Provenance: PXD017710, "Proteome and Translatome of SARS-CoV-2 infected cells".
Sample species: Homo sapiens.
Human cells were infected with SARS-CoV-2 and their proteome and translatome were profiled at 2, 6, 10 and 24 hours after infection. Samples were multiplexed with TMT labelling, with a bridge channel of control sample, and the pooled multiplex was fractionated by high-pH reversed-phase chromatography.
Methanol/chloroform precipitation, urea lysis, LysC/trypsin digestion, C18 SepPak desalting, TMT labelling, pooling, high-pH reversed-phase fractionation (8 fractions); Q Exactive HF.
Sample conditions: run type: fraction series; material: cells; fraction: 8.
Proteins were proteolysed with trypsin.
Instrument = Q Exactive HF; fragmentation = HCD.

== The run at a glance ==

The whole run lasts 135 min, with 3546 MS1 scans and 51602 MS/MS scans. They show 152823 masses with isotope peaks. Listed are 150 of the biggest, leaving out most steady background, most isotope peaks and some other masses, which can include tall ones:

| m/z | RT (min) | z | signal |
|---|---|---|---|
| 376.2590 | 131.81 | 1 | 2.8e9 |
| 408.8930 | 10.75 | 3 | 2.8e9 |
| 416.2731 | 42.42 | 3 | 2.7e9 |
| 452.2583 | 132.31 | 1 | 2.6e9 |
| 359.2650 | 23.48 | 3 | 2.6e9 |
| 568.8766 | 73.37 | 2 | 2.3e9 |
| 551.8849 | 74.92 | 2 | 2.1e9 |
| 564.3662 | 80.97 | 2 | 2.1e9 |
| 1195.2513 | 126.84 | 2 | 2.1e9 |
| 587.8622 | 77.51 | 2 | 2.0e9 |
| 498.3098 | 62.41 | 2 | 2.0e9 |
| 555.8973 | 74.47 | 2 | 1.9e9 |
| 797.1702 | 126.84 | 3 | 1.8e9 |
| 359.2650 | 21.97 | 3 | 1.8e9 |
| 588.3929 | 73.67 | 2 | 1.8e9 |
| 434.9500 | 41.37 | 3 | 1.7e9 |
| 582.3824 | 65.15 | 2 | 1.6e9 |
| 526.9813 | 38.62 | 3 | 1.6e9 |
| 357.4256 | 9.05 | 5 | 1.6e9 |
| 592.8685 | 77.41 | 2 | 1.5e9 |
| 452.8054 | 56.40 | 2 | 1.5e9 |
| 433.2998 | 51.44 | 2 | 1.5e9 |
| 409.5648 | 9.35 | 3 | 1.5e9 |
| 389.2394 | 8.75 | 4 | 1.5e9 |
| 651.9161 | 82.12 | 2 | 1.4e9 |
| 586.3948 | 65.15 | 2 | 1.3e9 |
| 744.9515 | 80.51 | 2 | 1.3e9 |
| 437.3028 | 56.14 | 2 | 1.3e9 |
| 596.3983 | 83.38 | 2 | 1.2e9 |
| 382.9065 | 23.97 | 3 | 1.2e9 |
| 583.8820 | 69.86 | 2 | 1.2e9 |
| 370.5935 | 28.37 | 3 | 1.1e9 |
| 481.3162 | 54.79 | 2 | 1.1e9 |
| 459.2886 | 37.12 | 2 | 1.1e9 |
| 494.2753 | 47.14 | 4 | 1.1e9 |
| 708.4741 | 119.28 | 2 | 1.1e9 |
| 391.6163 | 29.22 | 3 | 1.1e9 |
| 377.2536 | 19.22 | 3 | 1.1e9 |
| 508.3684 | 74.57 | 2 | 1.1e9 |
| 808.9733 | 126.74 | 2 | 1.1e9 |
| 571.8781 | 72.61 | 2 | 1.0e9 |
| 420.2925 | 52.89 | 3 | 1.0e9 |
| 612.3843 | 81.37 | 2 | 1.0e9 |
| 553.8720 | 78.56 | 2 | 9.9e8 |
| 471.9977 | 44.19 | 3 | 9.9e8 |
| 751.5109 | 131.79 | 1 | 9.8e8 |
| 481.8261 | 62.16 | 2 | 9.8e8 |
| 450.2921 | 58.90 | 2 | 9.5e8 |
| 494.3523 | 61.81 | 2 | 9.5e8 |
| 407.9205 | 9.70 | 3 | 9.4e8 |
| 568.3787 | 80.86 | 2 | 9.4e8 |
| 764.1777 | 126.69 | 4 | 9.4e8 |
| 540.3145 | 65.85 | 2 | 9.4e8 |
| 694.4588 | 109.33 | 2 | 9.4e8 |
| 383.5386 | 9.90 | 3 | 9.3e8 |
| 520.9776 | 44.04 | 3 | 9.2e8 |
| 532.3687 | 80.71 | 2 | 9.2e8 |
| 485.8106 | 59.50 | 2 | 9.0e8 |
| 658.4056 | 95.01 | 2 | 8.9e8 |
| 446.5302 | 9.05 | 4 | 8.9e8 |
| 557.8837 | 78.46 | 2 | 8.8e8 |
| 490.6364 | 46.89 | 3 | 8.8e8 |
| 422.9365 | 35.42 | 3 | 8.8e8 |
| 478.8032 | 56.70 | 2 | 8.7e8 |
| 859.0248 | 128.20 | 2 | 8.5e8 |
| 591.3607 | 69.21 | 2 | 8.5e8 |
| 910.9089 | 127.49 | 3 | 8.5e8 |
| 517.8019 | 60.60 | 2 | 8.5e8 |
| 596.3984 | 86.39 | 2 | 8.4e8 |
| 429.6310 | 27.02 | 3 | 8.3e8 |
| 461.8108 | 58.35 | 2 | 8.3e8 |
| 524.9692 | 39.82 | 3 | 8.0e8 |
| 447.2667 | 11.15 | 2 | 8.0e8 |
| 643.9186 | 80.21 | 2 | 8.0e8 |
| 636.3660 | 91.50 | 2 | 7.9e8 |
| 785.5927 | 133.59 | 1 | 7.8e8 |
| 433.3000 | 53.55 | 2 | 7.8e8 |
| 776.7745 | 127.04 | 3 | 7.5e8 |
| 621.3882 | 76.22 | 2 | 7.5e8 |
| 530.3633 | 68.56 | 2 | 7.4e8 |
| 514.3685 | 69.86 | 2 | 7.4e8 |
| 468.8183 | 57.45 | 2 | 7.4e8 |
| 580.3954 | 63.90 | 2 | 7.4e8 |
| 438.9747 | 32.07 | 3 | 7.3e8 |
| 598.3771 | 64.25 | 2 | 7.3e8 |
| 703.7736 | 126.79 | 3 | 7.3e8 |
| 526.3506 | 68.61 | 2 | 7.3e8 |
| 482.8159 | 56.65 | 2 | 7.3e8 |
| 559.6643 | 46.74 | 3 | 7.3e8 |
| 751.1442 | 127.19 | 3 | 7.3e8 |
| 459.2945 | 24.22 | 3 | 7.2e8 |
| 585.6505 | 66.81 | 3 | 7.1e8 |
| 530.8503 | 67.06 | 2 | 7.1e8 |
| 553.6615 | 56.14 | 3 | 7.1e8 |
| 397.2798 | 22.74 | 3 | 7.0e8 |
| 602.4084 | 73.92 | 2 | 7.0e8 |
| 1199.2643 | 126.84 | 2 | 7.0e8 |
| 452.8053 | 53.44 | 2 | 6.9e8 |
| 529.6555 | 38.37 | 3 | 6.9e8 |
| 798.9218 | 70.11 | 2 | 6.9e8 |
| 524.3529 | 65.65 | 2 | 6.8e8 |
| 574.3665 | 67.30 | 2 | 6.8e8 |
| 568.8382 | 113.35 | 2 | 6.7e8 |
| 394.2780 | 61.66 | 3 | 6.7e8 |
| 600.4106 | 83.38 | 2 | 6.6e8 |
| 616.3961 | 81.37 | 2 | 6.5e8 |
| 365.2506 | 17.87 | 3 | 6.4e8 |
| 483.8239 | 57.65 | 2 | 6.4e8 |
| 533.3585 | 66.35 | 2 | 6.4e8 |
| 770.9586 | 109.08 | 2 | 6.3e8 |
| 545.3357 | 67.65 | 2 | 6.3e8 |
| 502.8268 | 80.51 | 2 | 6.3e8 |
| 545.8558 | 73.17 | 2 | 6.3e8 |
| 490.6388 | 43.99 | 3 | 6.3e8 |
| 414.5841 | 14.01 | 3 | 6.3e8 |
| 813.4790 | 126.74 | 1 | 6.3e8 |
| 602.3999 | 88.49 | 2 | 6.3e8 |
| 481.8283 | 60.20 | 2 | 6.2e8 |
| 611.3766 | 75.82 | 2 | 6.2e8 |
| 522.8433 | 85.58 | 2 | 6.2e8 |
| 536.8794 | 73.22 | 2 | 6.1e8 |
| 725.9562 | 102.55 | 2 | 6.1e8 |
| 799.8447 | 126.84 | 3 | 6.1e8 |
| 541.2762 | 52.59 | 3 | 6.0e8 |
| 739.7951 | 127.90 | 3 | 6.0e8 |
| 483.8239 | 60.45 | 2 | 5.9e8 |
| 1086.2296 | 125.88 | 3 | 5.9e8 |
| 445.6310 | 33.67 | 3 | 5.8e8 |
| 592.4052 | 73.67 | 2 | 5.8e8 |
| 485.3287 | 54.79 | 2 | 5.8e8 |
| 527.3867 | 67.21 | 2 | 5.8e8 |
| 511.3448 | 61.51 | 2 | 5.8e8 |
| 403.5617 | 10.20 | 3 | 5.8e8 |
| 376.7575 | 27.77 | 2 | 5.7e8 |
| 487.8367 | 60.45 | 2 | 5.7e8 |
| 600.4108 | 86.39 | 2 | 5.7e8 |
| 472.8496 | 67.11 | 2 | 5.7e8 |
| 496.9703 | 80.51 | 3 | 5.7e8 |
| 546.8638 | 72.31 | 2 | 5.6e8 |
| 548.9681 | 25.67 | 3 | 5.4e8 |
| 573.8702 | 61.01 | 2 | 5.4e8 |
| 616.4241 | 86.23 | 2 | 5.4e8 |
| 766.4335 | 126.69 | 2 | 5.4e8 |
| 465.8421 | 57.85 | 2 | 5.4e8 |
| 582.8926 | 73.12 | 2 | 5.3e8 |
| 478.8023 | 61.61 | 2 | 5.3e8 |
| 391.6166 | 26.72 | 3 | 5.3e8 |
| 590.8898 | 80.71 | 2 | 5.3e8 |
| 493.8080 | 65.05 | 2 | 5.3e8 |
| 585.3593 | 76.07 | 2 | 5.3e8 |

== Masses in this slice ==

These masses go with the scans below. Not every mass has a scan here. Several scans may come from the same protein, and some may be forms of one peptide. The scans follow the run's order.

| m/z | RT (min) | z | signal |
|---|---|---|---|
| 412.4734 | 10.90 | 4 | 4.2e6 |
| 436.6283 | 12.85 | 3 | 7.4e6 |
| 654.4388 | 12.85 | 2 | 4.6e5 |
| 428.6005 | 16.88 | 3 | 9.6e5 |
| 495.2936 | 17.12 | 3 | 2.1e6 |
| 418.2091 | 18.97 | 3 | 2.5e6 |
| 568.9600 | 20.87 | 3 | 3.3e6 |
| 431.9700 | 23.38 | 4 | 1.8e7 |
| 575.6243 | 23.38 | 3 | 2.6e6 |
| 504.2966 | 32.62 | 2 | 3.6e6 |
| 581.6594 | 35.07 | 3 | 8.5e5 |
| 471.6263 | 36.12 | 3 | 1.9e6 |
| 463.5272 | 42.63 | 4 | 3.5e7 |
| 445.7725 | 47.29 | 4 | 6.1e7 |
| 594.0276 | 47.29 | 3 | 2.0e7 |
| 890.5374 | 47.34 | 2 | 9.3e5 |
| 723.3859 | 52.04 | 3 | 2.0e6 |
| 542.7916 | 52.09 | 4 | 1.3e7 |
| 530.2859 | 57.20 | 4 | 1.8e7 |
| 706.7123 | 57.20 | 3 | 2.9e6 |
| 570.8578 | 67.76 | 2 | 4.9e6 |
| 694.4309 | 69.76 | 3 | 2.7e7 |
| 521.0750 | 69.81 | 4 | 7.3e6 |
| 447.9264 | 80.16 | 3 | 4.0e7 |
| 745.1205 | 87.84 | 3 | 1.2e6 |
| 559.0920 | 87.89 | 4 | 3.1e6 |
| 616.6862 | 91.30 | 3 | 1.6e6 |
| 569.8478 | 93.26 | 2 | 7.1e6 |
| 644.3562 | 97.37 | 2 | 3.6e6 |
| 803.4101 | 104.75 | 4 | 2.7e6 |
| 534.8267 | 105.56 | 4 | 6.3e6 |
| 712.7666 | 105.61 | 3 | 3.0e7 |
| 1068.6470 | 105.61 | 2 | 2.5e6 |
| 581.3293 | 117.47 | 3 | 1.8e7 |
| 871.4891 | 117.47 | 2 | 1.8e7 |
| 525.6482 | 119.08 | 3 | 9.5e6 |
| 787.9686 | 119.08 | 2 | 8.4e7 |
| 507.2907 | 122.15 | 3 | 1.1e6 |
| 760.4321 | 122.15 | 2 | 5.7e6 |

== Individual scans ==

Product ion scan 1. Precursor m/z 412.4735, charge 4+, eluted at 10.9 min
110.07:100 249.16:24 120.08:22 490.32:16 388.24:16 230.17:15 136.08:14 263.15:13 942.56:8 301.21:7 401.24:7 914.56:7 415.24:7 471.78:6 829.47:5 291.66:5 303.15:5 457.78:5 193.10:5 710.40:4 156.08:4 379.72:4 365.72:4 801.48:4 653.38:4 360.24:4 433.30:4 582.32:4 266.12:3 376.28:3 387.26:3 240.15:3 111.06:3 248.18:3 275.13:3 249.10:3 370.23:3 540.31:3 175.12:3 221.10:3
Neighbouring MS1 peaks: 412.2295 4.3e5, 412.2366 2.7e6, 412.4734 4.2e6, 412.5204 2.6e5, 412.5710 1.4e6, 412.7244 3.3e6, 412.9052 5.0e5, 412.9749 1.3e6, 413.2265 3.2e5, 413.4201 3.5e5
Likeliest peptide: [+229.1629]-RPSSTALHQHHF
Conf.: good, 90%
From: LIM domain-containing protein 1 (LIMD1, Q9UGP4)
Interpreted peaks: 110.07 imm H | 120.08 imm F | 230.17 whole tag | 266.12 internal-HQ | 275.13 internal-HH | 303.15 y2 | 379.72 b5 2+ | 415.24 b6 2+ | 471.78 b7 2+ | 540.31 b8 2+ | 801.48 a6 | 829.47 b6 | 914.56 a7 | 942.56 b7

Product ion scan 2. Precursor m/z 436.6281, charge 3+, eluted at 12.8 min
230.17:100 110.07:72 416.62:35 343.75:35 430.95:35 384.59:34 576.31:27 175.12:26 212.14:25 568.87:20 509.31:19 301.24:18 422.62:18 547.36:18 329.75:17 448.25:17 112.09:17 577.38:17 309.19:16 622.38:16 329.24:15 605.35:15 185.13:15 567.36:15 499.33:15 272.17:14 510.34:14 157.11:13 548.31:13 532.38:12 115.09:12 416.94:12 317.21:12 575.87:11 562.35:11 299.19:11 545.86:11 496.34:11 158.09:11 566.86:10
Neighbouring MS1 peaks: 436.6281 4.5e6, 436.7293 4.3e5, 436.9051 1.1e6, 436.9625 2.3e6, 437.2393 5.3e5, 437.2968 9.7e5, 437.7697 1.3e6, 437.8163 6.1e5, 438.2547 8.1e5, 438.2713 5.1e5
Likeliest peptide: [+229.1629]-VK[+229.1629]PPRPR
Conf.: good, 90%
From: Band 4.1-like protein 1 (EPB41L1, Q9H4G0)
Interpreted peaks: 112.09 imm R-NH3 | 157.11 y1-H2O | 158.09 y1-NH3 | 175.12 y1 | 230.17 whole tag | 272.17 y2 | 301.24 a1 | 329.24 b1 | 343.75 b2 2+ | 430.95 p-NH3 3+ | 510.34 b5-NH3 2+ | 605.35 y5-NH3 | 622.38 y5

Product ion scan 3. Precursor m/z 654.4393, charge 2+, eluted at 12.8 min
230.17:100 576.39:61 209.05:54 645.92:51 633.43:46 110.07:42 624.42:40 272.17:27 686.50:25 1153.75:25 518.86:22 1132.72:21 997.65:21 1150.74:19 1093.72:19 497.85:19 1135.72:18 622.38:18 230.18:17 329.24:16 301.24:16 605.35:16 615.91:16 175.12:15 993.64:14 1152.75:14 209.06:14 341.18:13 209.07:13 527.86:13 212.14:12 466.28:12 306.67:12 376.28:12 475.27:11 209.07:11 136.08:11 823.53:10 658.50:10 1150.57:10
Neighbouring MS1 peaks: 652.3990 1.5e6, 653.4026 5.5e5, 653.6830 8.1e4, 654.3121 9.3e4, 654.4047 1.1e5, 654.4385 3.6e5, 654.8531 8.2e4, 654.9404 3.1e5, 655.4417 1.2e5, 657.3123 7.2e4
The same neutral mass as scan 2, at another charge and at about the same time. Shared peaks include scan 2's b1, y1, y2 and y5.
Likeliest peptide: [+229.1629]-VK[+229.1629]PPRPR
Conf.: good, 90%
From: Band 4.1-like protein 1 (EPB41L1, Q9H4G0)
Interpreted peaks: 175.12 y1 | 230.17 whole tag | 272.17 y2 | 301.24 a1 | 329.24 b1 | 518.86 b5 2+ | 605.35 y5-NH3 | 622.38 y5 | 645.92 p-NH3 2+ | 658.50 a2 | 686.50 b2

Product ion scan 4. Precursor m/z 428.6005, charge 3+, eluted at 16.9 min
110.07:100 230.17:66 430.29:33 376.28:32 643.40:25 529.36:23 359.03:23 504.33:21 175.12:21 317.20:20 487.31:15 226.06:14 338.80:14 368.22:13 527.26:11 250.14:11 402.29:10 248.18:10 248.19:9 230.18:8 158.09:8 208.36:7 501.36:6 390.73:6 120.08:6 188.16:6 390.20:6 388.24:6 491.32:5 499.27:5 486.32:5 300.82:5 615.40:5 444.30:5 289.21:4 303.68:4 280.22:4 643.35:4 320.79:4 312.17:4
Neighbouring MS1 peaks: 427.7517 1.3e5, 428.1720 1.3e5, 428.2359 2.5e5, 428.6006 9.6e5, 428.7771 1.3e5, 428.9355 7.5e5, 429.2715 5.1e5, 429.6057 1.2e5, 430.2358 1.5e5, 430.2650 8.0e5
Likeliest peptide: [+229.1629]-SLVNHQK[+229.1629]
Conf.: good, 95%
From: Zinc finger protein 189 (ZNF189, O75820)
Interpreted peaks: 110.07 imm H | 230.17 whole tag | 289.21 a1 | 317.20 b1 | 376.28 y1 | 390.73 b5 2+ | 402.29 a2 | 430.29 b2 | 486.32 y2-H2O | 487.31 y2-NH3 | 501.36 a3 | 504.33 y2 | 529.36 b3 | 615.40 a4 | 643.40 b4

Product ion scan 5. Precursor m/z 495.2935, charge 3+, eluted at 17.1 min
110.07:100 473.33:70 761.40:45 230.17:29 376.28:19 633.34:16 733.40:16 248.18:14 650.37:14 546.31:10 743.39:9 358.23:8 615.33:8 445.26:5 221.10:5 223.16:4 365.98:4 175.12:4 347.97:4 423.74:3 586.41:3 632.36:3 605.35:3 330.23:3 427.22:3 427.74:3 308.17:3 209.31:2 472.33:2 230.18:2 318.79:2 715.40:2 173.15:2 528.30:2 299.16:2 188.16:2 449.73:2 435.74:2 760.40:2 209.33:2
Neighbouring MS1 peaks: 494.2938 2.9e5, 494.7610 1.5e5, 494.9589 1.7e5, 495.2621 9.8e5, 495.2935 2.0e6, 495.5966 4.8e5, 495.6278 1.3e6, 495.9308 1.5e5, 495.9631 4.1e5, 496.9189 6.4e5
Likeliest peptide: [+229.1629]-QSTSQHIPK[+229.1629]
Conf.: firm, 99%
From: Son of sevenless homolog 1 (SOS1, Q07889)
Interpreted peaks: 110.07 imm H | 230.17 whole tag | 330.23 a1 | 358.23 b1 | 376.28 y1 | 445.26 b2 | 449.73 b6 2+ | 473.33 y2 | 528.30 b3-H2O | 546.31 b3 | 586.41 y3 | 605.35 a4 | 615.33 b4-H2O | 633.34 b4 | 733.40 a5 | 743.39 b5-H2O | 761.40 b5

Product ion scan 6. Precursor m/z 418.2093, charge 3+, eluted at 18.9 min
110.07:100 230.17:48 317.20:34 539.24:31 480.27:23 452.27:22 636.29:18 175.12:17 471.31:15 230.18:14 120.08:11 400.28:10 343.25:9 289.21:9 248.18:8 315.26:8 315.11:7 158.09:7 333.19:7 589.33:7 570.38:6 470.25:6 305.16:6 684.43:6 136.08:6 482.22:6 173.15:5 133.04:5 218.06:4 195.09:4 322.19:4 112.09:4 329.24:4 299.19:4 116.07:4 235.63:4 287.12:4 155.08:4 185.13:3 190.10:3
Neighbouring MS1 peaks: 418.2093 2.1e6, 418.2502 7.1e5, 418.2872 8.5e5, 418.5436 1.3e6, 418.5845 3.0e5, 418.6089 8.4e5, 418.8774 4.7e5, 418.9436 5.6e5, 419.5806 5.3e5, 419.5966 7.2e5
Likeliest peptide: [+229.1629]-SYHPGC[+57.0215]FR
Conf.: firm, 99%
From: LIM domain-containing protein 1 (LIMD1, Q9UGP4) (or a close relative)
Interpreted peaks: 110.07 imm H | 112.09 imm R-NH3 | 120.08 imm F | 133.04 imm C(cam) | 136.08 imm Y | 155.08 internal-PG | 158.09 y1-NH3 | 175.12 y1 | 218.06 internal-GC[+57.0215] | 230.17 whole tag | 289.21 a1 | 305.16 y2-NH3 | 315.11 internal-PGC[+57.0215] | 317.20 b1 | 322.19 y2 | 452.27 a2 | 480.27 b2 | 482.22 y3 | 539.24 y4 | 589.33 a3 | 636.29 y5

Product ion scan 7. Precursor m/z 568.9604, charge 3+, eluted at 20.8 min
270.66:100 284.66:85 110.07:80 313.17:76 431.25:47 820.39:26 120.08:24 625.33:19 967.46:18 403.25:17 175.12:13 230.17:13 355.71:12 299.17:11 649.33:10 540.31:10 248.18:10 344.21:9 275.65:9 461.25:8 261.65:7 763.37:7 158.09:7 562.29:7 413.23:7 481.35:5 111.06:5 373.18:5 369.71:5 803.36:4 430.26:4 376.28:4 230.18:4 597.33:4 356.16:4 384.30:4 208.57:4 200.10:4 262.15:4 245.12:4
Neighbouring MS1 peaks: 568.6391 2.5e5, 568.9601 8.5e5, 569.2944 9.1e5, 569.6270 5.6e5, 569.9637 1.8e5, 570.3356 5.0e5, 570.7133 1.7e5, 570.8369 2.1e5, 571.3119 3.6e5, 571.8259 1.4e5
Likeliest peptide: [+229.1629]-GGSHGLFGNSTAQSR
Conf.: firm, 99%
From: Trinucleotide repeat-containing gene 6B protein (TNRC6B, Q9UPQ9)
Interpreted peaks: 110.07 imm H | 120.08 imm F | 158.09 y1-NH3 | 175.12 y1 | 200.10 internal-AQ | 230.17 whole tag | 245.12 y2-NH3 | 262.15 y2 | 275.65 b4-H2O 2+ | 284.66 b4 2+ | 313.17 b5 2+ | 344.21 b2 | 369.71 b6 2+ | 373.18 y3-NH3 | 403.25 a3 | 413.23 b3-H2O | 431.25 b3 | 461.25 y4 | 562.29 y5 | 597.33 a5 | 625.33 b5 | 649.33 y6 | 763.37 y7 | 803.36 y8-NH3 | 820.39 y8 | 967.46 y9

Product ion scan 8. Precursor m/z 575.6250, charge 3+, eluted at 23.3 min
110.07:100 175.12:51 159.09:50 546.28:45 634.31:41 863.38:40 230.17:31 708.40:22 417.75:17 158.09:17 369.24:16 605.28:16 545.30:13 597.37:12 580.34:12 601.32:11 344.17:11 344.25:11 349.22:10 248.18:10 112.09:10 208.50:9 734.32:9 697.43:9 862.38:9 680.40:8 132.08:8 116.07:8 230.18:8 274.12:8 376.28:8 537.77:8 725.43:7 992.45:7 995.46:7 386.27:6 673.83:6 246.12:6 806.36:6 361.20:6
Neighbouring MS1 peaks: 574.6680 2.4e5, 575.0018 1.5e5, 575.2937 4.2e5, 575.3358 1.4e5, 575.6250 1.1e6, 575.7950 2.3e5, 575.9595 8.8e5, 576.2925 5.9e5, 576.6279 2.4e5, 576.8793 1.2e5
Likeliest peptide: [+229.1629]-RPGGQHGGDWSWR
Conf.: firm, 99%
From: Mannosyl-oligosaccharide glucosidase (MOGS, Q13724)
Interpreted peaks: 110.07 imm H | 112.09 imm R-NH3 | 158.09 y1-NH3 | 159.09 imm W | 175.12 y1 | 230.17 whole tag | 246.12 internal-WS-CO | 274.12 internal-WS | 344.17 y2-NH3 | 361.20 y2 | 386.27 b1 | 537.77 b9-NH3 2+ | 546.28 b9 2+ | 580.34 b4-NH3 | 597.37 b4 | 634.31 y4 | 673.83 b11-H2O 2+ | 697.43 a5 | 708.40 b5-NH3 | 725.43 b5 | 806.36 y6 | 863.38 y7

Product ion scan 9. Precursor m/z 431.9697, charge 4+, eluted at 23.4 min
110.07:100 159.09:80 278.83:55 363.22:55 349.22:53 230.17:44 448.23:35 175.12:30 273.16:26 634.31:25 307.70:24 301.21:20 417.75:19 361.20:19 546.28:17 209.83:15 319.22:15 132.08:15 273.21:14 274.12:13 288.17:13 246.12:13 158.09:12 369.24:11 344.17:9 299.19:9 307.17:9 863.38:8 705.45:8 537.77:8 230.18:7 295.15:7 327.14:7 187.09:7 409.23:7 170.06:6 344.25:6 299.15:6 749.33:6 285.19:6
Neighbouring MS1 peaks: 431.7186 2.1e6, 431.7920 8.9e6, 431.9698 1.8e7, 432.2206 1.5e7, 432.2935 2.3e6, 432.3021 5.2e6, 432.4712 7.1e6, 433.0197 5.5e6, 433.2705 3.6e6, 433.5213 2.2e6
Same neutral mass as scan 8, at another charge and at about the same time. The peaks in common include that scan's b9 2+, y1, y2, y4 and y7.
Likeliest peptide: [+229.1629]-RPGGQHGGDWSWR
Conf.: firm, 99%
From: Mannosyl-oligosaccharide glucosidase (MOGS, Q13724)
Interpreted peaks: 110.07 imm H | 158.09 y1-NH3 | 159.09 imm W | 175.12 y1 | 230.17 whole tag | 246.12 internal-WS-CO | 274.12 internal-WS | 288.17 b6 3+ | 299.19 b4 2+ | 307.17 b7 3+ | 344.17 y2-NH3 | 361.20 y2 | 363.22 b5 2+ | 448.23 y3 | 537.77 b9-NH3 2+ | 546.28 b9 2+ | 634.31 y4 | 749.33 y5 | 863.38 y7

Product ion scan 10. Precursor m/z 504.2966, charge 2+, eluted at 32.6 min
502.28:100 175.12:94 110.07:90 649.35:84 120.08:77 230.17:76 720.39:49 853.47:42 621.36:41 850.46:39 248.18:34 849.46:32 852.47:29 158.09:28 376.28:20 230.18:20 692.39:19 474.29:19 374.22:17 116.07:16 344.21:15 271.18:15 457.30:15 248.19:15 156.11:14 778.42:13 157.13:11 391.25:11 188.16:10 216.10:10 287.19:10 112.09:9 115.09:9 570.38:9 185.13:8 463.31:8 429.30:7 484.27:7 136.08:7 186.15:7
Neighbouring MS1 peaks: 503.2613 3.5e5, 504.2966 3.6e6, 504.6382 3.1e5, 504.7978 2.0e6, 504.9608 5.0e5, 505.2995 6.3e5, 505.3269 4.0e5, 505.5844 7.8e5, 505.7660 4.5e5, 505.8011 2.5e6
Likeliest peptide: [+229.1629]-GSQFAIR
Conf.: firm, 99%
From: Mitochondrial import receptor subunit TOM7 homolog (TOMM7, Q9P0U1)
Interpreted peaks: 112.09 imm R-NH3 | 120.08 imm F | 157.13 internal-AI-CO | 158.09 y1-NH3 | 175.12 y1 | 185.13 internal-AI | 216.10 internal-SQ | 230.17 whole tag | 271.18 y2-NH3 | 287.19 b1 | 374.22 b2 | 474.29 a3 | 484.27 b3-H2O | 502.28 b3 | 621.36 a4 | 649.35 b4 | 692.39 a5 | 720.39 b5

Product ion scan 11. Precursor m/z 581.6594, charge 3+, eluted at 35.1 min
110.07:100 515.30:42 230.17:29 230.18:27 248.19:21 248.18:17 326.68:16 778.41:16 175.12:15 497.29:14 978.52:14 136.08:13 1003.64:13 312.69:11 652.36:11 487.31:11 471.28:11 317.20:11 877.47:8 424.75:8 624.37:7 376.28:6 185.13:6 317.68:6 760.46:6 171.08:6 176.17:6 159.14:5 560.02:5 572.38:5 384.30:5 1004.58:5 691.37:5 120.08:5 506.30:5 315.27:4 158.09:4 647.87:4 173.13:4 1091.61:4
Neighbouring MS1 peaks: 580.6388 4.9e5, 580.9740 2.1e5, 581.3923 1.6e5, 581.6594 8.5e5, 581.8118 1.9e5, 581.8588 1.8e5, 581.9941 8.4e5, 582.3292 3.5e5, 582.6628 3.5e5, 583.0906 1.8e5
Likeliest peptide: [+229.1629]-SPTHLTVSSTNTLR
Conf.: firm, 99%
From: Probable JmjC domain-containing histone demethylation protein 2C (JMJD1C, Q15652)
Interpreted peaks: 110.07 imm H | 158.09 y1-NH3 | 175.12 y1 | 230.17 whole tag | 317.20 b1 | 317.68 b4-H2O 2+ | 326.68 b4 2+ | 424.75 b6-H2O 2+ | 487.31 a3 | 497.29 b3-H2O | 515.30 b3 | 624.37 a4 | 652.36 b4 | 691.37 y6 | 778.41 y7 | 877.47 y8 | 978.52 y9 | 1091.61 y10

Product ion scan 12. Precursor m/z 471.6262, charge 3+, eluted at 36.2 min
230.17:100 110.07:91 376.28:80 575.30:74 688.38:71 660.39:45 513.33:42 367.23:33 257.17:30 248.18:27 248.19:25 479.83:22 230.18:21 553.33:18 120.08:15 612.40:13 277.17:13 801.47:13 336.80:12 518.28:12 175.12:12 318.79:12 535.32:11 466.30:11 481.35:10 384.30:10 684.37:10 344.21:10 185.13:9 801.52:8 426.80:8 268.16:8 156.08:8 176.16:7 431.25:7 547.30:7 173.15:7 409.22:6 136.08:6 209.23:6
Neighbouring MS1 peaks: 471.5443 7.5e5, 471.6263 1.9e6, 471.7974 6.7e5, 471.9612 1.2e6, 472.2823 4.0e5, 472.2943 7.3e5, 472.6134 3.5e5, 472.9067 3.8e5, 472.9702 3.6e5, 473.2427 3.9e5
Likeliest peptide: [+229.1629]-NSSGLIVHK[+229.1629]
Conf.: firm, 99%
From: Zinc finger protein 62 homolog (ZFP62, Q8NB50)
Interpreted peaks: 110.07 imm H | 230.17 whole tag | 257.17 y2 2+ | 344.21 b1 | 376.28 y1 | 431.25 b2 | 513.33 y2 | 518.28 b3 | 547.30 a4 | 575.30 b4 | 612.40 y3 | 660.39 a5 | 688.38 b5 | 801.47 b6

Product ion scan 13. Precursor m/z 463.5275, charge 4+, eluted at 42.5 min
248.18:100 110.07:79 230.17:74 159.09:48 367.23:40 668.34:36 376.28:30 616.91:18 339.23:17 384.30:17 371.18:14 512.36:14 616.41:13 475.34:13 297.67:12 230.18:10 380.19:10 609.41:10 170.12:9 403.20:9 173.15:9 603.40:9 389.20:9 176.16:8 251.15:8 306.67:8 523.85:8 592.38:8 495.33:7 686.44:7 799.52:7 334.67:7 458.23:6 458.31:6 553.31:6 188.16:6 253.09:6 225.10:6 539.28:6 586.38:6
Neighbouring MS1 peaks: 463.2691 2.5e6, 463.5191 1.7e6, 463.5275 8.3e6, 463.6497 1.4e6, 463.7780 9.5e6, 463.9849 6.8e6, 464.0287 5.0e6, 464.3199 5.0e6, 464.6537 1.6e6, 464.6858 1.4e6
Likeliest peptide: not identified

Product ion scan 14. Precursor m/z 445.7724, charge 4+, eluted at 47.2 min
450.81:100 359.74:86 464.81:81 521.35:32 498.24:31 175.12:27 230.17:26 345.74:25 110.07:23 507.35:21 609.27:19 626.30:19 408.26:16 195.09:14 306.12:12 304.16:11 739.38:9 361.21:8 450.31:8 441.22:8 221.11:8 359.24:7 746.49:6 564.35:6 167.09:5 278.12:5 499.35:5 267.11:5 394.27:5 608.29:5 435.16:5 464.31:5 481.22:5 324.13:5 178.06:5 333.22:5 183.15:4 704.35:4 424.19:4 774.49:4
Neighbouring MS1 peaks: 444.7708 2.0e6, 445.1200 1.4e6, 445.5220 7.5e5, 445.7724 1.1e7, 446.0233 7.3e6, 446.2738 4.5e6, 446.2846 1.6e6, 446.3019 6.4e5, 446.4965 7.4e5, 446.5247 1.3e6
Likeliest peptide: [+229.1629]-MK[+229.1629]PILLQGHER
Conf.: firm, 99%
From: Eukaryotic translation initiation factor 3 subunit I (EIF3I, Q13347)
Interpreted peaks: 110.07 imm H | 167.09 internal-GH-CO | 175.12 y1 | 195.09 internal-GH | 221.11 y3 2+ | 230.17 whole tag | 267.11 internal-HE | 304.16 y2 | 306.12 internal-GHE-H2O | 324.13 internal-GHE | 333.22 a1 | 359.74 b2 2+ | 361.21 b1 | 408.26 b3 2+ | 424.19 y3-NH3 | 441.22 y3 | 464.81 b4 2+ | 481.22 y4-NH3 | 498.24 y4 | 521.35 b5 2+ | 608.29 y5-H2O | 609.27 y5-NH3 | 626.30 y5 | 739.38 y6

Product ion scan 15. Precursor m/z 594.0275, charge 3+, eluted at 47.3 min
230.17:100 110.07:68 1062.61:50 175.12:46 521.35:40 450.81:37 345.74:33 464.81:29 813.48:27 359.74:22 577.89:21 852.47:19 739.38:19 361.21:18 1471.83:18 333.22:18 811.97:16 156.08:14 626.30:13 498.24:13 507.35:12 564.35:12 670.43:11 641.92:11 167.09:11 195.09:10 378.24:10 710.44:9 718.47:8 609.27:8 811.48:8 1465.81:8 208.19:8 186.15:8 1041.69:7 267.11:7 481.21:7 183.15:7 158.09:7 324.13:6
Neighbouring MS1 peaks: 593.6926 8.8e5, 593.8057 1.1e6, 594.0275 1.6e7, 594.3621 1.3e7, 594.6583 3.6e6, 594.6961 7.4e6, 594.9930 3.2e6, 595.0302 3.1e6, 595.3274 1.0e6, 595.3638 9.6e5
The same neutral mass as scan 14, in a different charge state and at about the same time. Recurring here: scan 14's b1, b2 2+, b4 2+, b5 2+, y1, y4, y5 and y6.
Likeliest peptide: [+229.1629]-MK[+229.1629]PILLQGHER
Conf.: firm, 99%
From: Eukaryotic translation initiation factor 3 subunit I (EIF3I, Q13347)
Interpreted peaks: 110.07 imm H | 158.09 y1-NH3 | 167.09 internal-GH-CO | 175.12 y1 | 195.09 internal-GH | 230.17 whole tag | 267.11 internal-HE | 324.13 internal-GHE | 333.22 a1 | 359.74 b2 2+ | 361.21 b1 | 464.81 b4 2+ | 481.21 y4-NH3 | 498.24 y4 | 521.35 b5 2+ | 577.89 b6 2+ | 609.27 y5-NH3 | 626.30 y5 | 641.92 b7 2+ | 670.43 b8 2+ | 710.44 y10 2+ | 718.47 b2 | 739.38 y6 | 852.47 y7 | 1041.69 b5 | 1062.61 y9

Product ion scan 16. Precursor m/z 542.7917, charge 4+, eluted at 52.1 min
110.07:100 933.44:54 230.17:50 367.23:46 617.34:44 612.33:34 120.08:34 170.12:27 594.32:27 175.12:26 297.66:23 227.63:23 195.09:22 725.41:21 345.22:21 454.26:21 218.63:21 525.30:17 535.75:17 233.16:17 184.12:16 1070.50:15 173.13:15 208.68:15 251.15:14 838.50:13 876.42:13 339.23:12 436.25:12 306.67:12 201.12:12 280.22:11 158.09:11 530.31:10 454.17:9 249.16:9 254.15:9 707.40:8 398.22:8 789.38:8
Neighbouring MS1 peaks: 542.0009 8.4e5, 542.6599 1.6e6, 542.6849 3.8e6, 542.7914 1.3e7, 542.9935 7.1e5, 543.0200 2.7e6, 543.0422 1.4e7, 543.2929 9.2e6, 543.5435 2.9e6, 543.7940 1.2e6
Likeliest peptide: [+229.1629]-HSASLIFLHGSGDSGQGLR
Conf.: firm, 99%
From: Lysophospholipase-like protein 1 (LYPLAL1, Q5VWZ2)
Interpreted peaks: 110.07 imm H | 120.08 imm F | 158.09 y1-NH3 | 173.13 internal-SL-CO | 175.12 y1 | 184.12 b1 2+ | 195.09 internal-HG | 201.12 internal-SL | 218.63 b2-H2O 2+ | 227.63 b2 2+ | 230.17 whole tag | 251.15 internal-LH | 254.15 b3-H2O 2+ | 297.66 b4-H2O 2+ | 306.67 b4 2+ | 339.23 a1 | 345.22 y3 | 367.23 b1 | 398.22 internal-FLH | 436.25 b2-H2O | 454.26 b2 | 525.30 b3 | 530.31 y5 | 535.75 y11 2+ | 594.32 b4-H2O | 612.33 b4 | 617.34 y6 | 707.40 b5-H2O | 725.41 b5 | 789.38 y8 | 838.50 b6 | 876.42 y9 | 933.44 y10 | 1070.50 y11

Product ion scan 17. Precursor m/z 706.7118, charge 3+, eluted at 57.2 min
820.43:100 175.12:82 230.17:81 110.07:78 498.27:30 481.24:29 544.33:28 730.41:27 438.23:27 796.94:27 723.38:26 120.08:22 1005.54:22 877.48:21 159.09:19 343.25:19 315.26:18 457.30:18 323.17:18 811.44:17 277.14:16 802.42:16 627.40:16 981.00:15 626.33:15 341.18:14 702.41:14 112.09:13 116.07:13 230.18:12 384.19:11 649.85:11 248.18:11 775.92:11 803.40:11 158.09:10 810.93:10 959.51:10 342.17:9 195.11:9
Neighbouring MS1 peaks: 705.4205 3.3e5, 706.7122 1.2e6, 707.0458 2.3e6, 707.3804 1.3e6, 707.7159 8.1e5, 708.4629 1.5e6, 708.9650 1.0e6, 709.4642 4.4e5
Likeliest peptide: [+229.1629]-LNSWFQHRPPGAPPER
Conf.: firm, 99%
From: Mannosyl-oligosaccharide glucosidase (MOGS, Q13724)
Interpreted peaks: 110.07 imm H | 112.09 imm R-NH3 | 120.08 imm F | 158.09 y1-NH3 | 159.09 imm W | 175.12 y1 | 195.11 internal-PP | 230.17 whole tag | 315.26 a1 | 323.17 internal-PPGA | 343.25 b1 | 384.19 y3-NH3 | 457.30 b2 | 481.24 y4-NH3 | 498.27 y4 | 544.33 b3 | 626.33 y6 | 649.85 b8 2+ | 702.41 a4 | 723.38 y7 | 730.41 b4 | 802.42 y8-H2O | 803.40 y8-NH3 | 810.93 b12 2+ | 811.44 b12 2+ iso1 | 820.43 y8 | 877.48 b5 | 959.51 y9-NH3 | 1005.54 b6

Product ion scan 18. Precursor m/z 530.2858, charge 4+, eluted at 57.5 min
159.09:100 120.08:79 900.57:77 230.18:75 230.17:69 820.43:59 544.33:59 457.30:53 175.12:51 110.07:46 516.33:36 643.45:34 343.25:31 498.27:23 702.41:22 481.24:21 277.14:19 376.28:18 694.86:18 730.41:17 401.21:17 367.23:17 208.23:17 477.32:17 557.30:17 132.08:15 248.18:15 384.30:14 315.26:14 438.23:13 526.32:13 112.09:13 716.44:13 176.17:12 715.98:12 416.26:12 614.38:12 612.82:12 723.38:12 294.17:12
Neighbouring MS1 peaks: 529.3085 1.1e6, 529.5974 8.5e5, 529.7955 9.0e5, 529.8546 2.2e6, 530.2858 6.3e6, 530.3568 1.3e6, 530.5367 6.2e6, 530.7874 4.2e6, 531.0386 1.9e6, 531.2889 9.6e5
The same neutral mass as scan 17, in a different charge state and at about the same time. Recurring here: scan 17's b1, b2, b3, b4, y1, y4, y7 and y8.
Likeliest peptide: [+229.1629]-LNSWFQHRPPGAPPER
Conf.: firm, 99%
From: Mannosyl-oligosaccharide glucosidase (MOGS, Q13724)
Interpreted peaks: 110.07 imm H | 112.09 imm R-NH3 | 120.08 imm F | 159.09 imm W | 175.12 y1 | 230.17 whole tag | 294.17 internal-HR | 315.26 a1 | 343.25 b1 | 401.21 y3 | 457.30 b2 | 481.24 y4-NH3 | 498.27 y4 | 516.33 a3 | 526.32 b3-H2O | 544.33 b3 | 557.30 y10 2+ | 612.82 y11-NH3 2+ | 694.86 y12 2+ | 702.41 a4 | 723.38 y7 | 730.41 b4 | 820.43 y8

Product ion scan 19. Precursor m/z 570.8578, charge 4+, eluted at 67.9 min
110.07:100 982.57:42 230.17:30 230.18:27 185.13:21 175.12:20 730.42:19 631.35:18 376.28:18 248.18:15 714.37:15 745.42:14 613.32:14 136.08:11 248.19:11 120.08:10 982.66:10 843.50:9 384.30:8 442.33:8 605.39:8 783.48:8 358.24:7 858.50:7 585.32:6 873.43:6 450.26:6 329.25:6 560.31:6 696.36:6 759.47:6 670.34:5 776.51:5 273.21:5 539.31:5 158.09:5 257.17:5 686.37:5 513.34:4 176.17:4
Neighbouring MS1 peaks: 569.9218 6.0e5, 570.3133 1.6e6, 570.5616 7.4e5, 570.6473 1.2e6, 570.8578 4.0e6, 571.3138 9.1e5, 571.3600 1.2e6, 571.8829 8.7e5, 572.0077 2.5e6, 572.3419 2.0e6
Likeliest peptide: unassigned

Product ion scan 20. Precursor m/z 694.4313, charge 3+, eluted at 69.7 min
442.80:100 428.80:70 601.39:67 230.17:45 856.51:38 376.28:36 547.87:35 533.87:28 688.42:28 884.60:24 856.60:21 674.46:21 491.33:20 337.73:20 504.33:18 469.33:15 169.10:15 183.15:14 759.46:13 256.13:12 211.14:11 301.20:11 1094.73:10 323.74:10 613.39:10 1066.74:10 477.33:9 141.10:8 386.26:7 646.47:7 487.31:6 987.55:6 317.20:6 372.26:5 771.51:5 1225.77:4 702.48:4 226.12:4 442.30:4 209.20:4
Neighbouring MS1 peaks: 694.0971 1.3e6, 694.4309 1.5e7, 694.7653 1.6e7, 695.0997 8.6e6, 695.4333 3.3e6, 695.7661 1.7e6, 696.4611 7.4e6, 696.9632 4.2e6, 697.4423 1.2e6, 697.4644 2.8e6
Likeliest peptide: [+229.1629]-SK[+229.1629]PIPIMPASPQK[+229.1629]
Conf.: firm, 99%
From: Dynamin-1-like protein (DNM1L, O00429)
Interpreted peaks: 141.10 internal-PA-CO | 169.10 internal-PA | 183.15 internal-PI-CO | 211.14 internal-PI | 226.12 internal-PQ | 230.17 whole tag | 256.13 internal-PAS | 301.20 y3 2+ | 317.20 b1 | 337.73 b2 2+ | 376.28 y1 | 386.26 b3 2+ | 442.80 b4 2+ | 487.31 y2-NH3 | 491.33 b5 2+ | 504.33 y2 | 547.87 b6 2+ | 601.39 y3 | 613.39 b7 2+ | 646.47 a2 | 674.46 b2 | 688.42 y4 | 759.46 y5 | 771.51 b3 | 856.51 y6 | 856.60 a4 | 884.60 b4 | 987.55 y7 | 1066.74 a6 | 1094.73 b6 | 1225.77 b7

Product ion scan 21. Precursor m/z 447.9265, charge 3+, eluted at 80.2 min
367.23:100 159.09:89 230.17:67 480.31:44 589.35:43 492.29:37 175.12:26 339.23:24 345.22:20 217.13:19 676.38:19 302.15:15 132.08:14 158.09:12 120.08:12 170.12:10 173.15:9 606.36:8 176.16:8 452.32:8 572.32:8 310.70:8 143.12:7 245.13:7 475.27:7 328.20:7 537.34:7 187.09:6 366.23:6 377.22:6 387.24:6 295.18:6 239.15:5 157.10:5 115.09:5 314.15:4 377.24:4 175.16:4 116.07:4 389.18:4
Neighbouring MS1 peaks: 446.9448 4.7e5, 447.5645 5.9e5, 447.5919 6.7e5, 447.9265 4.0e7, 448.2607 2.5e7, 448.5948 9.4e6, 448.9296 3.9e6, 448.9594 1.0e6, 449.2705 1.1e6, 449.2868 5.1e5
Likeliest peptide: [+229.1629]-HLWSPFGLR
Conf.: firm, 99%
From: Mannosyl-oligosaccharide glucosidase (MOGS, Q13724)
Interpreted peaks: 120.08 imm F | 158.09 y1-NH3 | 159.09 imm W | 175.12 y1 | 217.13 internal-PF-CO | 230.17 whole tag | 245.13 internal-PF | 295.18 y5 2+ | 302.15 internal-PFG | 328.20 y3-NH3 | 339.23 a1 | 345.22 y3 | 367.23 b1 | 377.22 b4 2+ | 389.18 internal-SPFG | 452.32 a2 | 475.27 y4-NH3 | 480.31 b2 | 492.29 y4 | 572.32 y5-NH3 | 589.35 y5 | 676.38 y6

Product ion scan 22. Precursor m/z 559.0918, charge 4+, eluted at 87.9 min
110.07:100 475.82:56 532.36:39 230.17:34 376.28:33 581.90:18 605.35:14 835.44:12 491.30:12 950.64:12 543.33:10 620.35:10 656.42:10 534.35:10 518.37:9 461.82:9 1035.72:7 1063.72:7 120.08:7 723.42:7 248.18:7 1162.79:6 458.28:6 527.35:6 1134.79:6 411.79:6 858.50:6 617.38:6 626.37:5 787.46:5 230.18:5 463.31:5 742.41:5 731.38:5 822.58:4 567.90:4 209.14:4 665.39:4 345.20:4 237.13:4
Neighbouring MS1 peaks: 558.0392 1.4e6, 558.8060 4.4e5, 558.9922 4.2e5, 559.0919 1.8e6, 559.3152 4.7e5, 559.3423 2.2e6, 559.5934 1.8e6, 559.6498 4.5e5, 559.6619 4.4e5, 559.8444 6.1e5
Likeliest peptide: [+229.1629]-RPLILQLVHVSQEDK[+229.1629]
Conf.: firm, 99%
From: Dynamin-1-like protein (DNM1L, O00429)
Interpreted peaks: 110.07 imm H | 209.14 internal-VH-CO | 230.17 whole tag | 237.13 internal-VH | 376.28 y1 | 411.79 b5 2+ | 475.82 b6 2+ | 491.30 y2 | 532.36 b7 2+ | 581.90 b8 2+ | 620.35 y3 | 731.38 y4-NH3 | 822.58 b5 | 835.44 y5 | 950.64 b6 | 1035.72 a7 | 1063.72 b7 | 1134.79 a8 | 1162.79 b8

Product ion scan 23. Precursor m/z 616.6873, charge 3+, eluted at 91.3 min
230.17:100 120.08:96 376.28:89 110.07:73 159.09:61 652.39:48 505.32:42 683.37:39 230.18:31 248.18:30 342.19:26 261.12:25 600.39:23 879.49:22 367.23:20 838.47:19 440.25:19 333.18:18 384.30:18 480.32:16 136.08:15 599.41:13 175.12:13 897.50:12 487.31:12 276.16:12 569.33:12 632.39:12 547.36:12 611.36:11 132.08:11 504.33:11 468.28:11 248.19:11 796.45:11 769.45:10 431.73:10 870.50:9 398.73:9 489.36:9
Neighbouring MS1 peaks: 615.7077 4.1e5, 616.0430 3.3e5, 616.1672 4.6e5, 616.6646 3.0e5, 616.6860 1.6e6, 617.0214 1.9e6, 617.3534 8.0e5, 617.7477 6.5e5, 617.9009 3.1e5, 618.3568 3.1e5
Likeliest peptide: [+229.1629]-HTTNLTLWFEK[+229.1629]
Conf.: firm, 99%
From: Son of sevenless homolog 1 (SOS1, Q07889) (or a close relative)
Interpreted peaks: 110.07 imm H | 120.08 imm F | 159.09 imm W | 230.17 whole tag | 276.16 b3-H2O 2+ | 333.18 b4-H2O 2+ | 342.19 b4 2+ | 367.23 b1 | 376.28 y1 | 398.73 b5 2+ | 440.25 b6-H2O 2+ | 468.28 b2 | 487.31 y2-H2O | 505.32 y2 | 569.33 b3 | 652.39 y3 | 683.37 b4 | 796.45 b5 | 838.47 y4 | 879.49 b6-H2O | 897.50 b6

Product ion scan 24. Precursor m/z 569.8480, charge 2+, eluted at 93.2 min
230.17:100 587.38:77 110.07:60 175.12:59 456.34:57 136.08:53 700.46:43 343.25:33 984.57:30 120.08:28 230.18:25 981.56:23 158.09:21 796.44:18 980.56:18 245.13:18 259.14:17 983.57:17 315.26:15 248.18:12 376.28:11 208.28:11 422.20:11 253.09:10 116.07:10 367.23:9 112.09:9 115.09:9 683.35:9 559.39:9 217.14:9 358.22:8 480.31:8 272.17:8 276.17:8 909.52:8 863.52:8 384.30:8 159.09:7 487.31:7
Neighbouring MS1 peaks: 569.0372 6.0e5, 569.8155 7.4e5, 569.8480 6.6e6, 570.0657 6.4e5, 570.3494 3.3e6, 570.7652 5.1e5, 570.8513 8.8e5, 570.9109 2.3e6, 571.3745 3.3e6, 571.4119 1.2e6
Likeliest peptide: [+229.1629]-LLMLYTR
Conf.: firm, 99%
From: Nuclear pore complex protein Nup93 (NUP93, Q8N1F7)
Interpreted peaks: 112.09 imm R-NH3 | 136.08 imm Y | 158.09 y1-NH3 | 175.12 y1 | 217.14 internal-LM-CO | 230.17 whole tag | 245.13 internal-LM | 259.14 y2-NH3 | 276.17 y2 | 315.26 a1 | 343.25 b1 | 358.22 internal-LML | 422.20 y3-NH3 | 456.34 b2 | 559.39 a3 | 587.38 b3 | 683.35 y5 | 700.46 b4 | 796.44 y6 | 863.52 b5

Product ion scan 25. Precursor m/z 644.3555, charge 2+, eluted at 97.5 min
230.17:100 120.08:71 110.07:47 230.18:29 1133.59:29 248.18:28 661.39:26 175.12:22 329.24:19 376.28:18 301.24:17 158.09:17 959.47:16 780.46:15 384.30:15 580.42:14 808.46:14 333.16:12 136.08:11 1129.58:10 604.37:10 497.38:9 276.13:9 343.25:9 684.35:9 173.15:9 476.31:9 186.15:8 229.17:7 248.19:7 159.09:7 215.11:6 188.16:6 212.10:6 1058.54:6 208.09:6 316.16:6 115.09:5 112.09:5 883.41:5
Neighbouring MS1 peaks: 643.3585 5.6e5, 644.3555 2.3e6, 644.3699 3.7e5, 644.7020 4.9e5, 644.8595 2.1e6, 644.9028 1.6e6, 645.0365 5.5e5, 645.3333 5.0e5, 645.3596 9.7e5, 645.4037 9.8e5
Likeliest peptide: [+229.1629]-VFQGFFTGR
Conf.: firm, 99%
From: Kinesin-like protein KIF20A (KIF20A, O95235)
Interpreted peaks: 112.09 imm R-NH3 | 120.08 imm F | 158.09 y1-NH3 | 175.12 y1 | 215.11 y2-NH3 | 230.17 whole tag | 301.24 a1 | 316.16 y3-NH3 | 329.24 b1 | 333.16 internal-FQG | 476.31 b2 | 604.37 b3 | 661.39 b4 | 684.35 y6 | 780.46 a5 | 808.46 b5 | 959.47 y8

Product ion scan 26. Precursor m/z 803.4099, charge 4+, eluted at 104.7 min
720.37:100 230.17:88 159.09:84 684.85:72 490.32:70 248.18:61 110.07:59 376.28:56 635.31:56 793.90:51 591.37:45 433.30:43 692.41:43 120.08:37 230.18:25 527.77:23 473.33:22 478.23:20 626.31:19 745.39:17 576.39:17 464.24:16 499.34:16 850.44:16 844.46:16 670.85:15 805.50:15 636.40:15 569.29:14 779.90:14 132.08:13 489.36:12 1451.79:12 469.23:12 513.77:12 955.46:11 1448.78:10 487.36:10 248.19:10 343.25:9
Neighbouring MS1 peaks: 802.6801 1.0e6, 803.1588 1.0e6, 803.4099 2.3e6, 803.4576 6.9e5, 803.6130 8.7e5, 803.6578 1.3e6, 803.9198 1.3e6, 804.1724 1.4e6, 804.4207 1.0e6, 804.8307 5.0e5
Likeliest peptide: [+229.1629]-YGGHSSHVTNVAFLWDDSMALTTGGK[+229.1629] isolated at M+1
Conf.: firm, 99%
From: Echinoderm microtubule-associated protein-like 2 (EML2, O95834)
Interpreted peaks: 110.07 imm H | 120.08 imm F | 159.09 imm W | 230.17 whole tag | 376.28 y1 | 433.30 y2 | 469.23 b7-H2O 2+ | 478.23 b7 2+ | 490.32 y3 | 527.77 b8 2+ | 569.29 b9-H2O 2+ | 591.37 y4 | 626.31 b10-H2O 2+ | 635.31 b10 2+ | 684.85 b11 2+ | 692.41 y5 | 720.37 b12 2+ | 793.90 b13 2+ | 805.50 y6 | 850.44 b14 2+ | 955.46 b7

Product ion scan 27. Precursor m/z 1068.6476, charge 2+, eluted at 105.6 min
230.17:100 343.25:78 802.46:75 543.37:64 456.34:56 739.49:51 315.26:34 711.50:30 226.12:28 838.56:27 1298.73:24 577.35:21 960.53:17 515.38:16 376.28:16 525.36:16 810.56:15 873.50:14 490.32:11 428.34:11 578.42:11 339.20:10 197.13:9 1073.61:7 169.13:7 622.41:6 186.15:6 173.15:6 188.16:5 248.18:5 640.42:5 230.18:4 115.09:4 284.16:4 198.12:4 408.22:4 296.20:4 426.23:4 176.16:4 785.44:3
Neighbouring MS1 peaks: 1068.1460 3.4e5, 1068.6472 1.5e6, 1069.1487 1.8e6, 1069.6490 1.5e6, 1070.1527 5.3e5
Likeliest peptide: [+229.1629]-LLSPVVPQISAPQSNK[+229.1629]
Conf.: firm, 99%
From: Nuclear pore complex protein Nup93 (NUP93, Q8N1F7)
Interpreted peaks: 169.13 internal-PV-CO | 197.13 internal-PV | 198.12 internal-PQ-CO | 226.12 internal-PQ | 230.17 whole tag | 284.16 internal-SPV | 296.20 internal-PVV | 315.26 a1 | 339.20 internal-PQI | 343.25 b1 | 376.28 y1 | 426.23 internal-PQIS | 428.34 a2 | 456.34 b2 | 490.32 y2 | 515.38 a3 | 525.36 b3-H2O | 543.37 b3 | 577.35 y3 | 622.41 b4-H2O | 640.42 b4 | 711.50 a5 | 739.49 b5 | 785.44 y5-NH3 | 802.46 y5 | 810.56 a6 | 838.56 b6 | 873.50 y6 | 960.53 y7 | 1073.61 y8 | 1298.73 y10

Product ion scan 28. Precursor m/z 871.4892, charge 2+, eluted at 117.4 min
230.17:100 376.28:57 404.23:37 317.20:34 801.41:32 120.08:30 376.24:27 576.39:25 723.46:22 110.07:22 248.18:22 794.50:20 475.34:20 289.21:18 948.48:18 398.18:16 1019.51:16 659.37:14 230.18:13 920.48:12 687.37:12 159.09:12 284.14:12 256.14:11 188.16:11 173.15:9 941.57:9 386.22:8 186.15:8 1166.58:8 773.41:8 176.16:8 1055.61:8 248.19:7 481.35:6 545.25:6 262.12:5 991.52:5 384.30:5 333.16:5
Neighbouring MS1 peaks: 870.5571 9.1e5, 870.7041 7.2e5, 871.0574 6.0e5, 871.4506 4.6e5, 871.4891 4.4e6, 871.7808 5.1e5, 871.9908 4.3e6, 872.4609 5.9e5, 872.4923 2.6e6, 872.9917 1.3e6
Likeliest peptide: [+229.1629]-SSPWNFAFTVK[+229.1629]
Conf.: firm, 99%
From: Band 4.1-like protein 1 (EPB41L1, Q9H4G0)
Interpreted peaks: 120.08 imm F | 159.09 imm W | 230.17 whole tag | 256.14 internal-PW-CO | 262.12 internal-NF | 284.14 internal-PW | 289.21 a1 | 317.20 b1 | 333.16 internal-NFA | 376.24 a2 | 376.28 y1 | 386.22 b2-H2O | 398.18 internal-PWN | 404.23 b2 | 475.34 y2 | 545.25 internal-PWNF | 576.39 y3 | 659.37 a4 | 687.37 b4 | 723.46 y4 | 773.41 a5 | 794.50 y5 | 801.41 b5 | 920.48 a6 | 941.57 y6 | 948.48 b6 | 991.52 a7 | 1019.51 b7 | 1055.61 y7 | 1166.58 b8

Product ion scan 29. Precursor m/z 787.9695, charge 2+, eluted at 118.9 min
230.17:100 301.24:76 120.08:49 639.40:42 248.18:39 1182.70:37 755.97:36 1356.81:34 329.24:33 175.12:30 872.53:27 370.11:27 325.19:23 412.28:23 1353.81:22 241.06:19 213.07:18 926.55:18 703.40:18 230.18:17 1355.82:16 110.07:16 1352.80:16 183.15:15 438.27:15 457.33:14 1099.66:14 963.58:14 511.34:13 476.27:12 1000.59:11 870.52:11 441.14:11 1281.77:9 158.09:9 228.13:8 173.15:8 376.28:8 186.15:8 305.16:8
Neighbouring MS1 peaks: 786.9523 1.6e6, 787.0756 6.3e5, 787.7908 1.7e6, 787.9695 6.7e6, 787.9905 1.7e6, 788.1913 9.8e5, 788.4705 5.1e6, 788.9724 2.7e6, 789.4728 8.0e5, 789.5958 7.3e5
Likeliest peptide: [+229.1629]-VM[+15.9949]VQPINLIFR
Conf.: firm, 99%
From: Small nuclear ribonucleoprotein E (SNRPE, P62304)
Interpreted peaks: 120.08 imm F | 158.09 y1-NH3 | 175.12 y1 | 230.17 whole tag | 301.24 a1 | 305.16 y2-NH3 | 325.19 internal-VQP | 329.24 b1 | 412.28 b2-CH4SO | 438.27 internal-VQPI | 476.27 b2 | 511.34 b3-CH4SO | 639.40 b4-CH4SO | 703.40 b4 | 755.97 p-CH4SO 2+ | 872.53 y7 | 963.58 b7-CH4SO | 1000.59 y8 | 1099.66 y9 | 1182.70 y10-CH4SO

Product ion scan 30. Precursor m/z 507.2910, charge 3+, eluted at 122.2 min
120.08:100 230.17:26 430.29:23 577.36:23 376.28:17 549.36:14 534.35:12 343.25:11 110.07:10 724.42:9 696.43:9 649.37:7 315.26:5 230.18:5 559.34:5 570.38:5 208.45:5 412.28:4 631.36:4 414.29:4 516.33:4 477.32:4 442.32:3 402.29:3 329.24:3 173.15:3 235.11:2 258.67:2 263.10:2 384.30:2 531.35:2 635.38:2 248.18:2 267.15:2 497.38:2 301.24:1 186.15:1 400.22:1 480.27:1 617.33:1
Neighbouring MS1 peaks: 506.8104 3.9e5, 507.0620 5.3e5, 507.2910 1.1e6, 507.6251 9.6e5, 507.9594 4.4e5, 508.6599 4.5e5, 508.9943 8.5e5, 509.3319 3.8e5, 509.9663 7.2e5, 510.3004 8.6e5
Likeliest peptide: [+229.1629]-LSFFFDGTK[+229.1629]
Conf.: firm, 99%
From: NFATC2-interacting protein (NFATC2IP, Q8NCF5)
Interpreted peaks: 120.08 imm F | 230.17 whole tag | 235.11 internal-SF | 258.67 y3-H2O 2+ | 263.10 internal-FD | 315.26 a1 | 343.25 b1 | 376.28 y1 | 402.29 a2 | 412.28 b2-H2O | 430.29 b2 | 477.32 y2 | 516.33 y3-H2O | 534.35 y3 | 549.36 a3 | 559.34 b3-H2O | 577.36 b3 | 631.36 y4-H2O | 649.37 y4 | 696.43 a4 | 724.42 b4

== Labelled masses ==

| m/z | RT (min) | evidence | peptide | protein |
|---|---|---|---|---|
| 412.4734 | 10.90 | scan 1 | [+229.1629]-RPSSTALHQHHF | LIMD1 |
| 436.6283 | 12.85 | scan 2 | [+229.1629]-VK[+229.1629]PPRPR | EPB41L1 |
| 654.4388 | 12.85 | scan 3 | [+229.1629]-VK[+229.1629]PPRPR | EPB41L1 |
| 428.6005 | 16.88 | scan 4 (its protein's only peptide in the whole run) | [+229.1629]-SLVNHQK[+229.1629] | ZNF189 (rests on one peptide) |
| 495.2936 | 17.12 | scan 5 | [+229.1629]-QSTSQHIPK[+229.1629] | SOS1 |
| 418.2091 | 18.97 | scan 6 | [+229.1629]-SYHPGC[+57.0215]FR | LIMD1 (or a close relative) |
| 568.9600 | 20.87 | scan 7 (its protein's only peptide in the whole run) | [+229.1629]-GGSHGLFGNSTAQSR | TNRC6B (rests on one peptide) |
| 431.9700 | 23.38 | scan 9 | [+229.1629]-RPGGQHGGDWSWR | MOGS |
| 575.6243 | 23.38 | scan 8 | [+229.1629]-RPGGQHGGDWSWR | MOGS |
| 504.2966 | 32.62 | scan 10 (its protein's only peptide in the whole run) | [+229.1629]-GSQFAIR | TOMM7 (rests on one peptide) |
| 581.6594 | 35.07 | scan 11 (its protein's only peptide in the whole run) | [+229.1629]-SPTHLTVSSTNTLR | JMJD1C (rests on one peptide) |
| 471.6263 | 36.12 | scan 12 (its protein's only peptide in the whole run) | [+229.1629]-NSSGLIVHK[+229.1629] | ZFP62 (rests on one peptide) |
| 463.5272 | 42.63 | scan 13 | not assigned | - |
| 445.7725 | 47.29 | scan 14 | [+229.1629]-MK[+229.1629]PILLQGHER | EIF3I |
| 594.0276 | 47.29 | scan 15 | [+229.1629]-MK[+229.1629]PILLQGHER | EIF3I |
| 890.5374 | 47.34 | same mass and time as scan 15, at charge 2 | [+229.1629]-MK[+229.1629]PILLQGHER | EIF3I |
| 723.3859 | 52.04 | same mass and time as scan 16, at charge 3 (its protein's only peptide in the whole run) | [+229.1629]-HSASLIFLHGSGDSGQGLR | LYPLAL1 (rests on one peptide) |
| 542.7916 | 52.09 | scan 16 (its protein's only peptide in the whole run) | [+229.1629]-HSASLIFLHGSGDSGQGLR | LYPLAL1 (rests on one peptide) |
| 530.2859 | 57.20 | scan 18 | [+229.1629]-LNSWFQHRPPGAPPER | MOGS |
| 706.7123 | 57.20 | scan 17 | [+229.1629]-LNSWFQHRPPGAPPER | MOGS |
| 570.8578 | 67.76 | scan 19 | not assigned | - |
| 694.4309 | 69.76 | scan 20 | [+229.1629]-SK[+229.1629]PIPIMPASPQK[+229.1629] | DNM1L |
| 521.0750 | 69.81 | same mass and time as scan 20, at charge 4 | [+229.1629]-SK[+229.1629]PIPIMPASPQK[+229.1629] | DNM1L |
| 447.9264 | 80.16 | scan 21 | [+229.1629]-HLWSPFGLR | MOGS |
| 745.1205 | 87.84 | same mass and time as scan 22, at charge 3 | [+229.1629]-RPLILQLVHVSQEDK[+229.1629] | DNM1L |
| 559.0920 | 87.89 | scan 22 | [+229.1629]-RPLILQLVHVSQEDK[+229.1629] | DNM1L |
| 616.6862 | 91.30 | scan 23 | [+229.1629]-HTTNLTLWFEK[+229.1629] | SOS1 (or a close relative) |
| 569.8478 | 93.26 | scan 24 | [+229.1629]-LLMLYTR | NUP93 |
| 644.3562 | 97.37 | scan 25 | [+229.1629]-VFQGFFTGR | KIF20A |
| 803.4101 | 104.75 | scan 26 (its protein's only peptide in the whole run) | [+229.1629]-YGGHSSHVTNVAFLWDDSMALTTGGK[+229.1629] isolated at M+1 | EML2 (rests on one peptide) |
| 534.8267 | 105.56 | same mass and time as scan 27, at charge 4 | [+229.1629]-LLSPVVPQISAPQSNK[+229.1629] | NUP93 |
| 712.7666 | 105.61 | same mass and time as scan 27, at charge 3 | [+229.1629]-LLSPVVPQISAPQSNK[+229.1629] | NUP93 |
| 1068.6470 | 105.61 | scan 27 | [+229.1629]-LLSPVVPQISAPQSNK[+229.1629] | NUP93 |
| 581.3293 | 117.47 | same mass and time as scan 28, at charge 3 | [+229.1629]-SSPWNFAFTVK[+229.1629] | EPB41L1 |
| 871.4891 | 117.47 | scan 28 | [+229.1629]-SSPWNFAFTVK[+229.1629] | EPB41L1 |
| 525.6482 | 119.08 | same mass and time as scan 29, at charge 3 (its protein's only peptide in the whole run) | [+229.1629]-VM[+15.9949]VQPINLIFR | SNRPE (rests on one peptide) |
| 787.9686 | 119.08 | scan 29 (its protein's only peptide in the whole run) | [+229.1629]-VM[+15.9949]VQPINLIFR | SNRPE (rests on one peptide) |
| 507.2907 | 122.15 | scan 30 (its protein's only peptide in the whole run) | [+229.1629]-LSFFFDGTK[+229.1629] | NFATC2IP (rests on one peptide) |
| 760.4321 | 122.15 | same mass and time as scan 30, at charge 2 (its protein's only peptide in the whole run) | [+229.1629]-LSFFFDGTK[+229.1629] | NFATC2IP (rests on one peptide) |

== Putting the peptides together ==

- Scans 1 and 6: 2 peptides of LIM domain-containing protein 1 (LIMD1, Q9UGP4). These scans cover residues 555-562 and 665-676 of its 676 residues. 1 of the peptides could also come from a close relative.
- Scans 2, 3 and 28: 2 peptides of Band 4.1-like protein 1 (EPB41L1, Q9H4G0). These scans cover residues 164-174 and 568-574 of its 881 residues.
- Scans 5 and 23: 2 peptides of Son of sevenless homolog 1 (SOS1, Q07889). These scans cover residues 827-837 and 1296-1304 of its 1333 residues. 1 of the peptides could also come from a close relative.
- Scans 8, 9, 17, 18 and 21: 3 peptides of Mannosyl-oligosaccharide glucosidase (MOGS, Q13724). These scans cover residues 175-187, 281-296 and 721-729 of its 837 residues.
- Scans 20 and 22: 2 peptides of Dynamin-1-like protein (DNM1L, O00429). These scans cover residues 61-75 and 607-619 of its 736 residues.
- Scans 24 and 27: 2 peptides of Nuclear pore complex protein Nup93 (NUP93, Q8N1F7). These scans cover residues 531-537 and 645-660 of its 819 residues.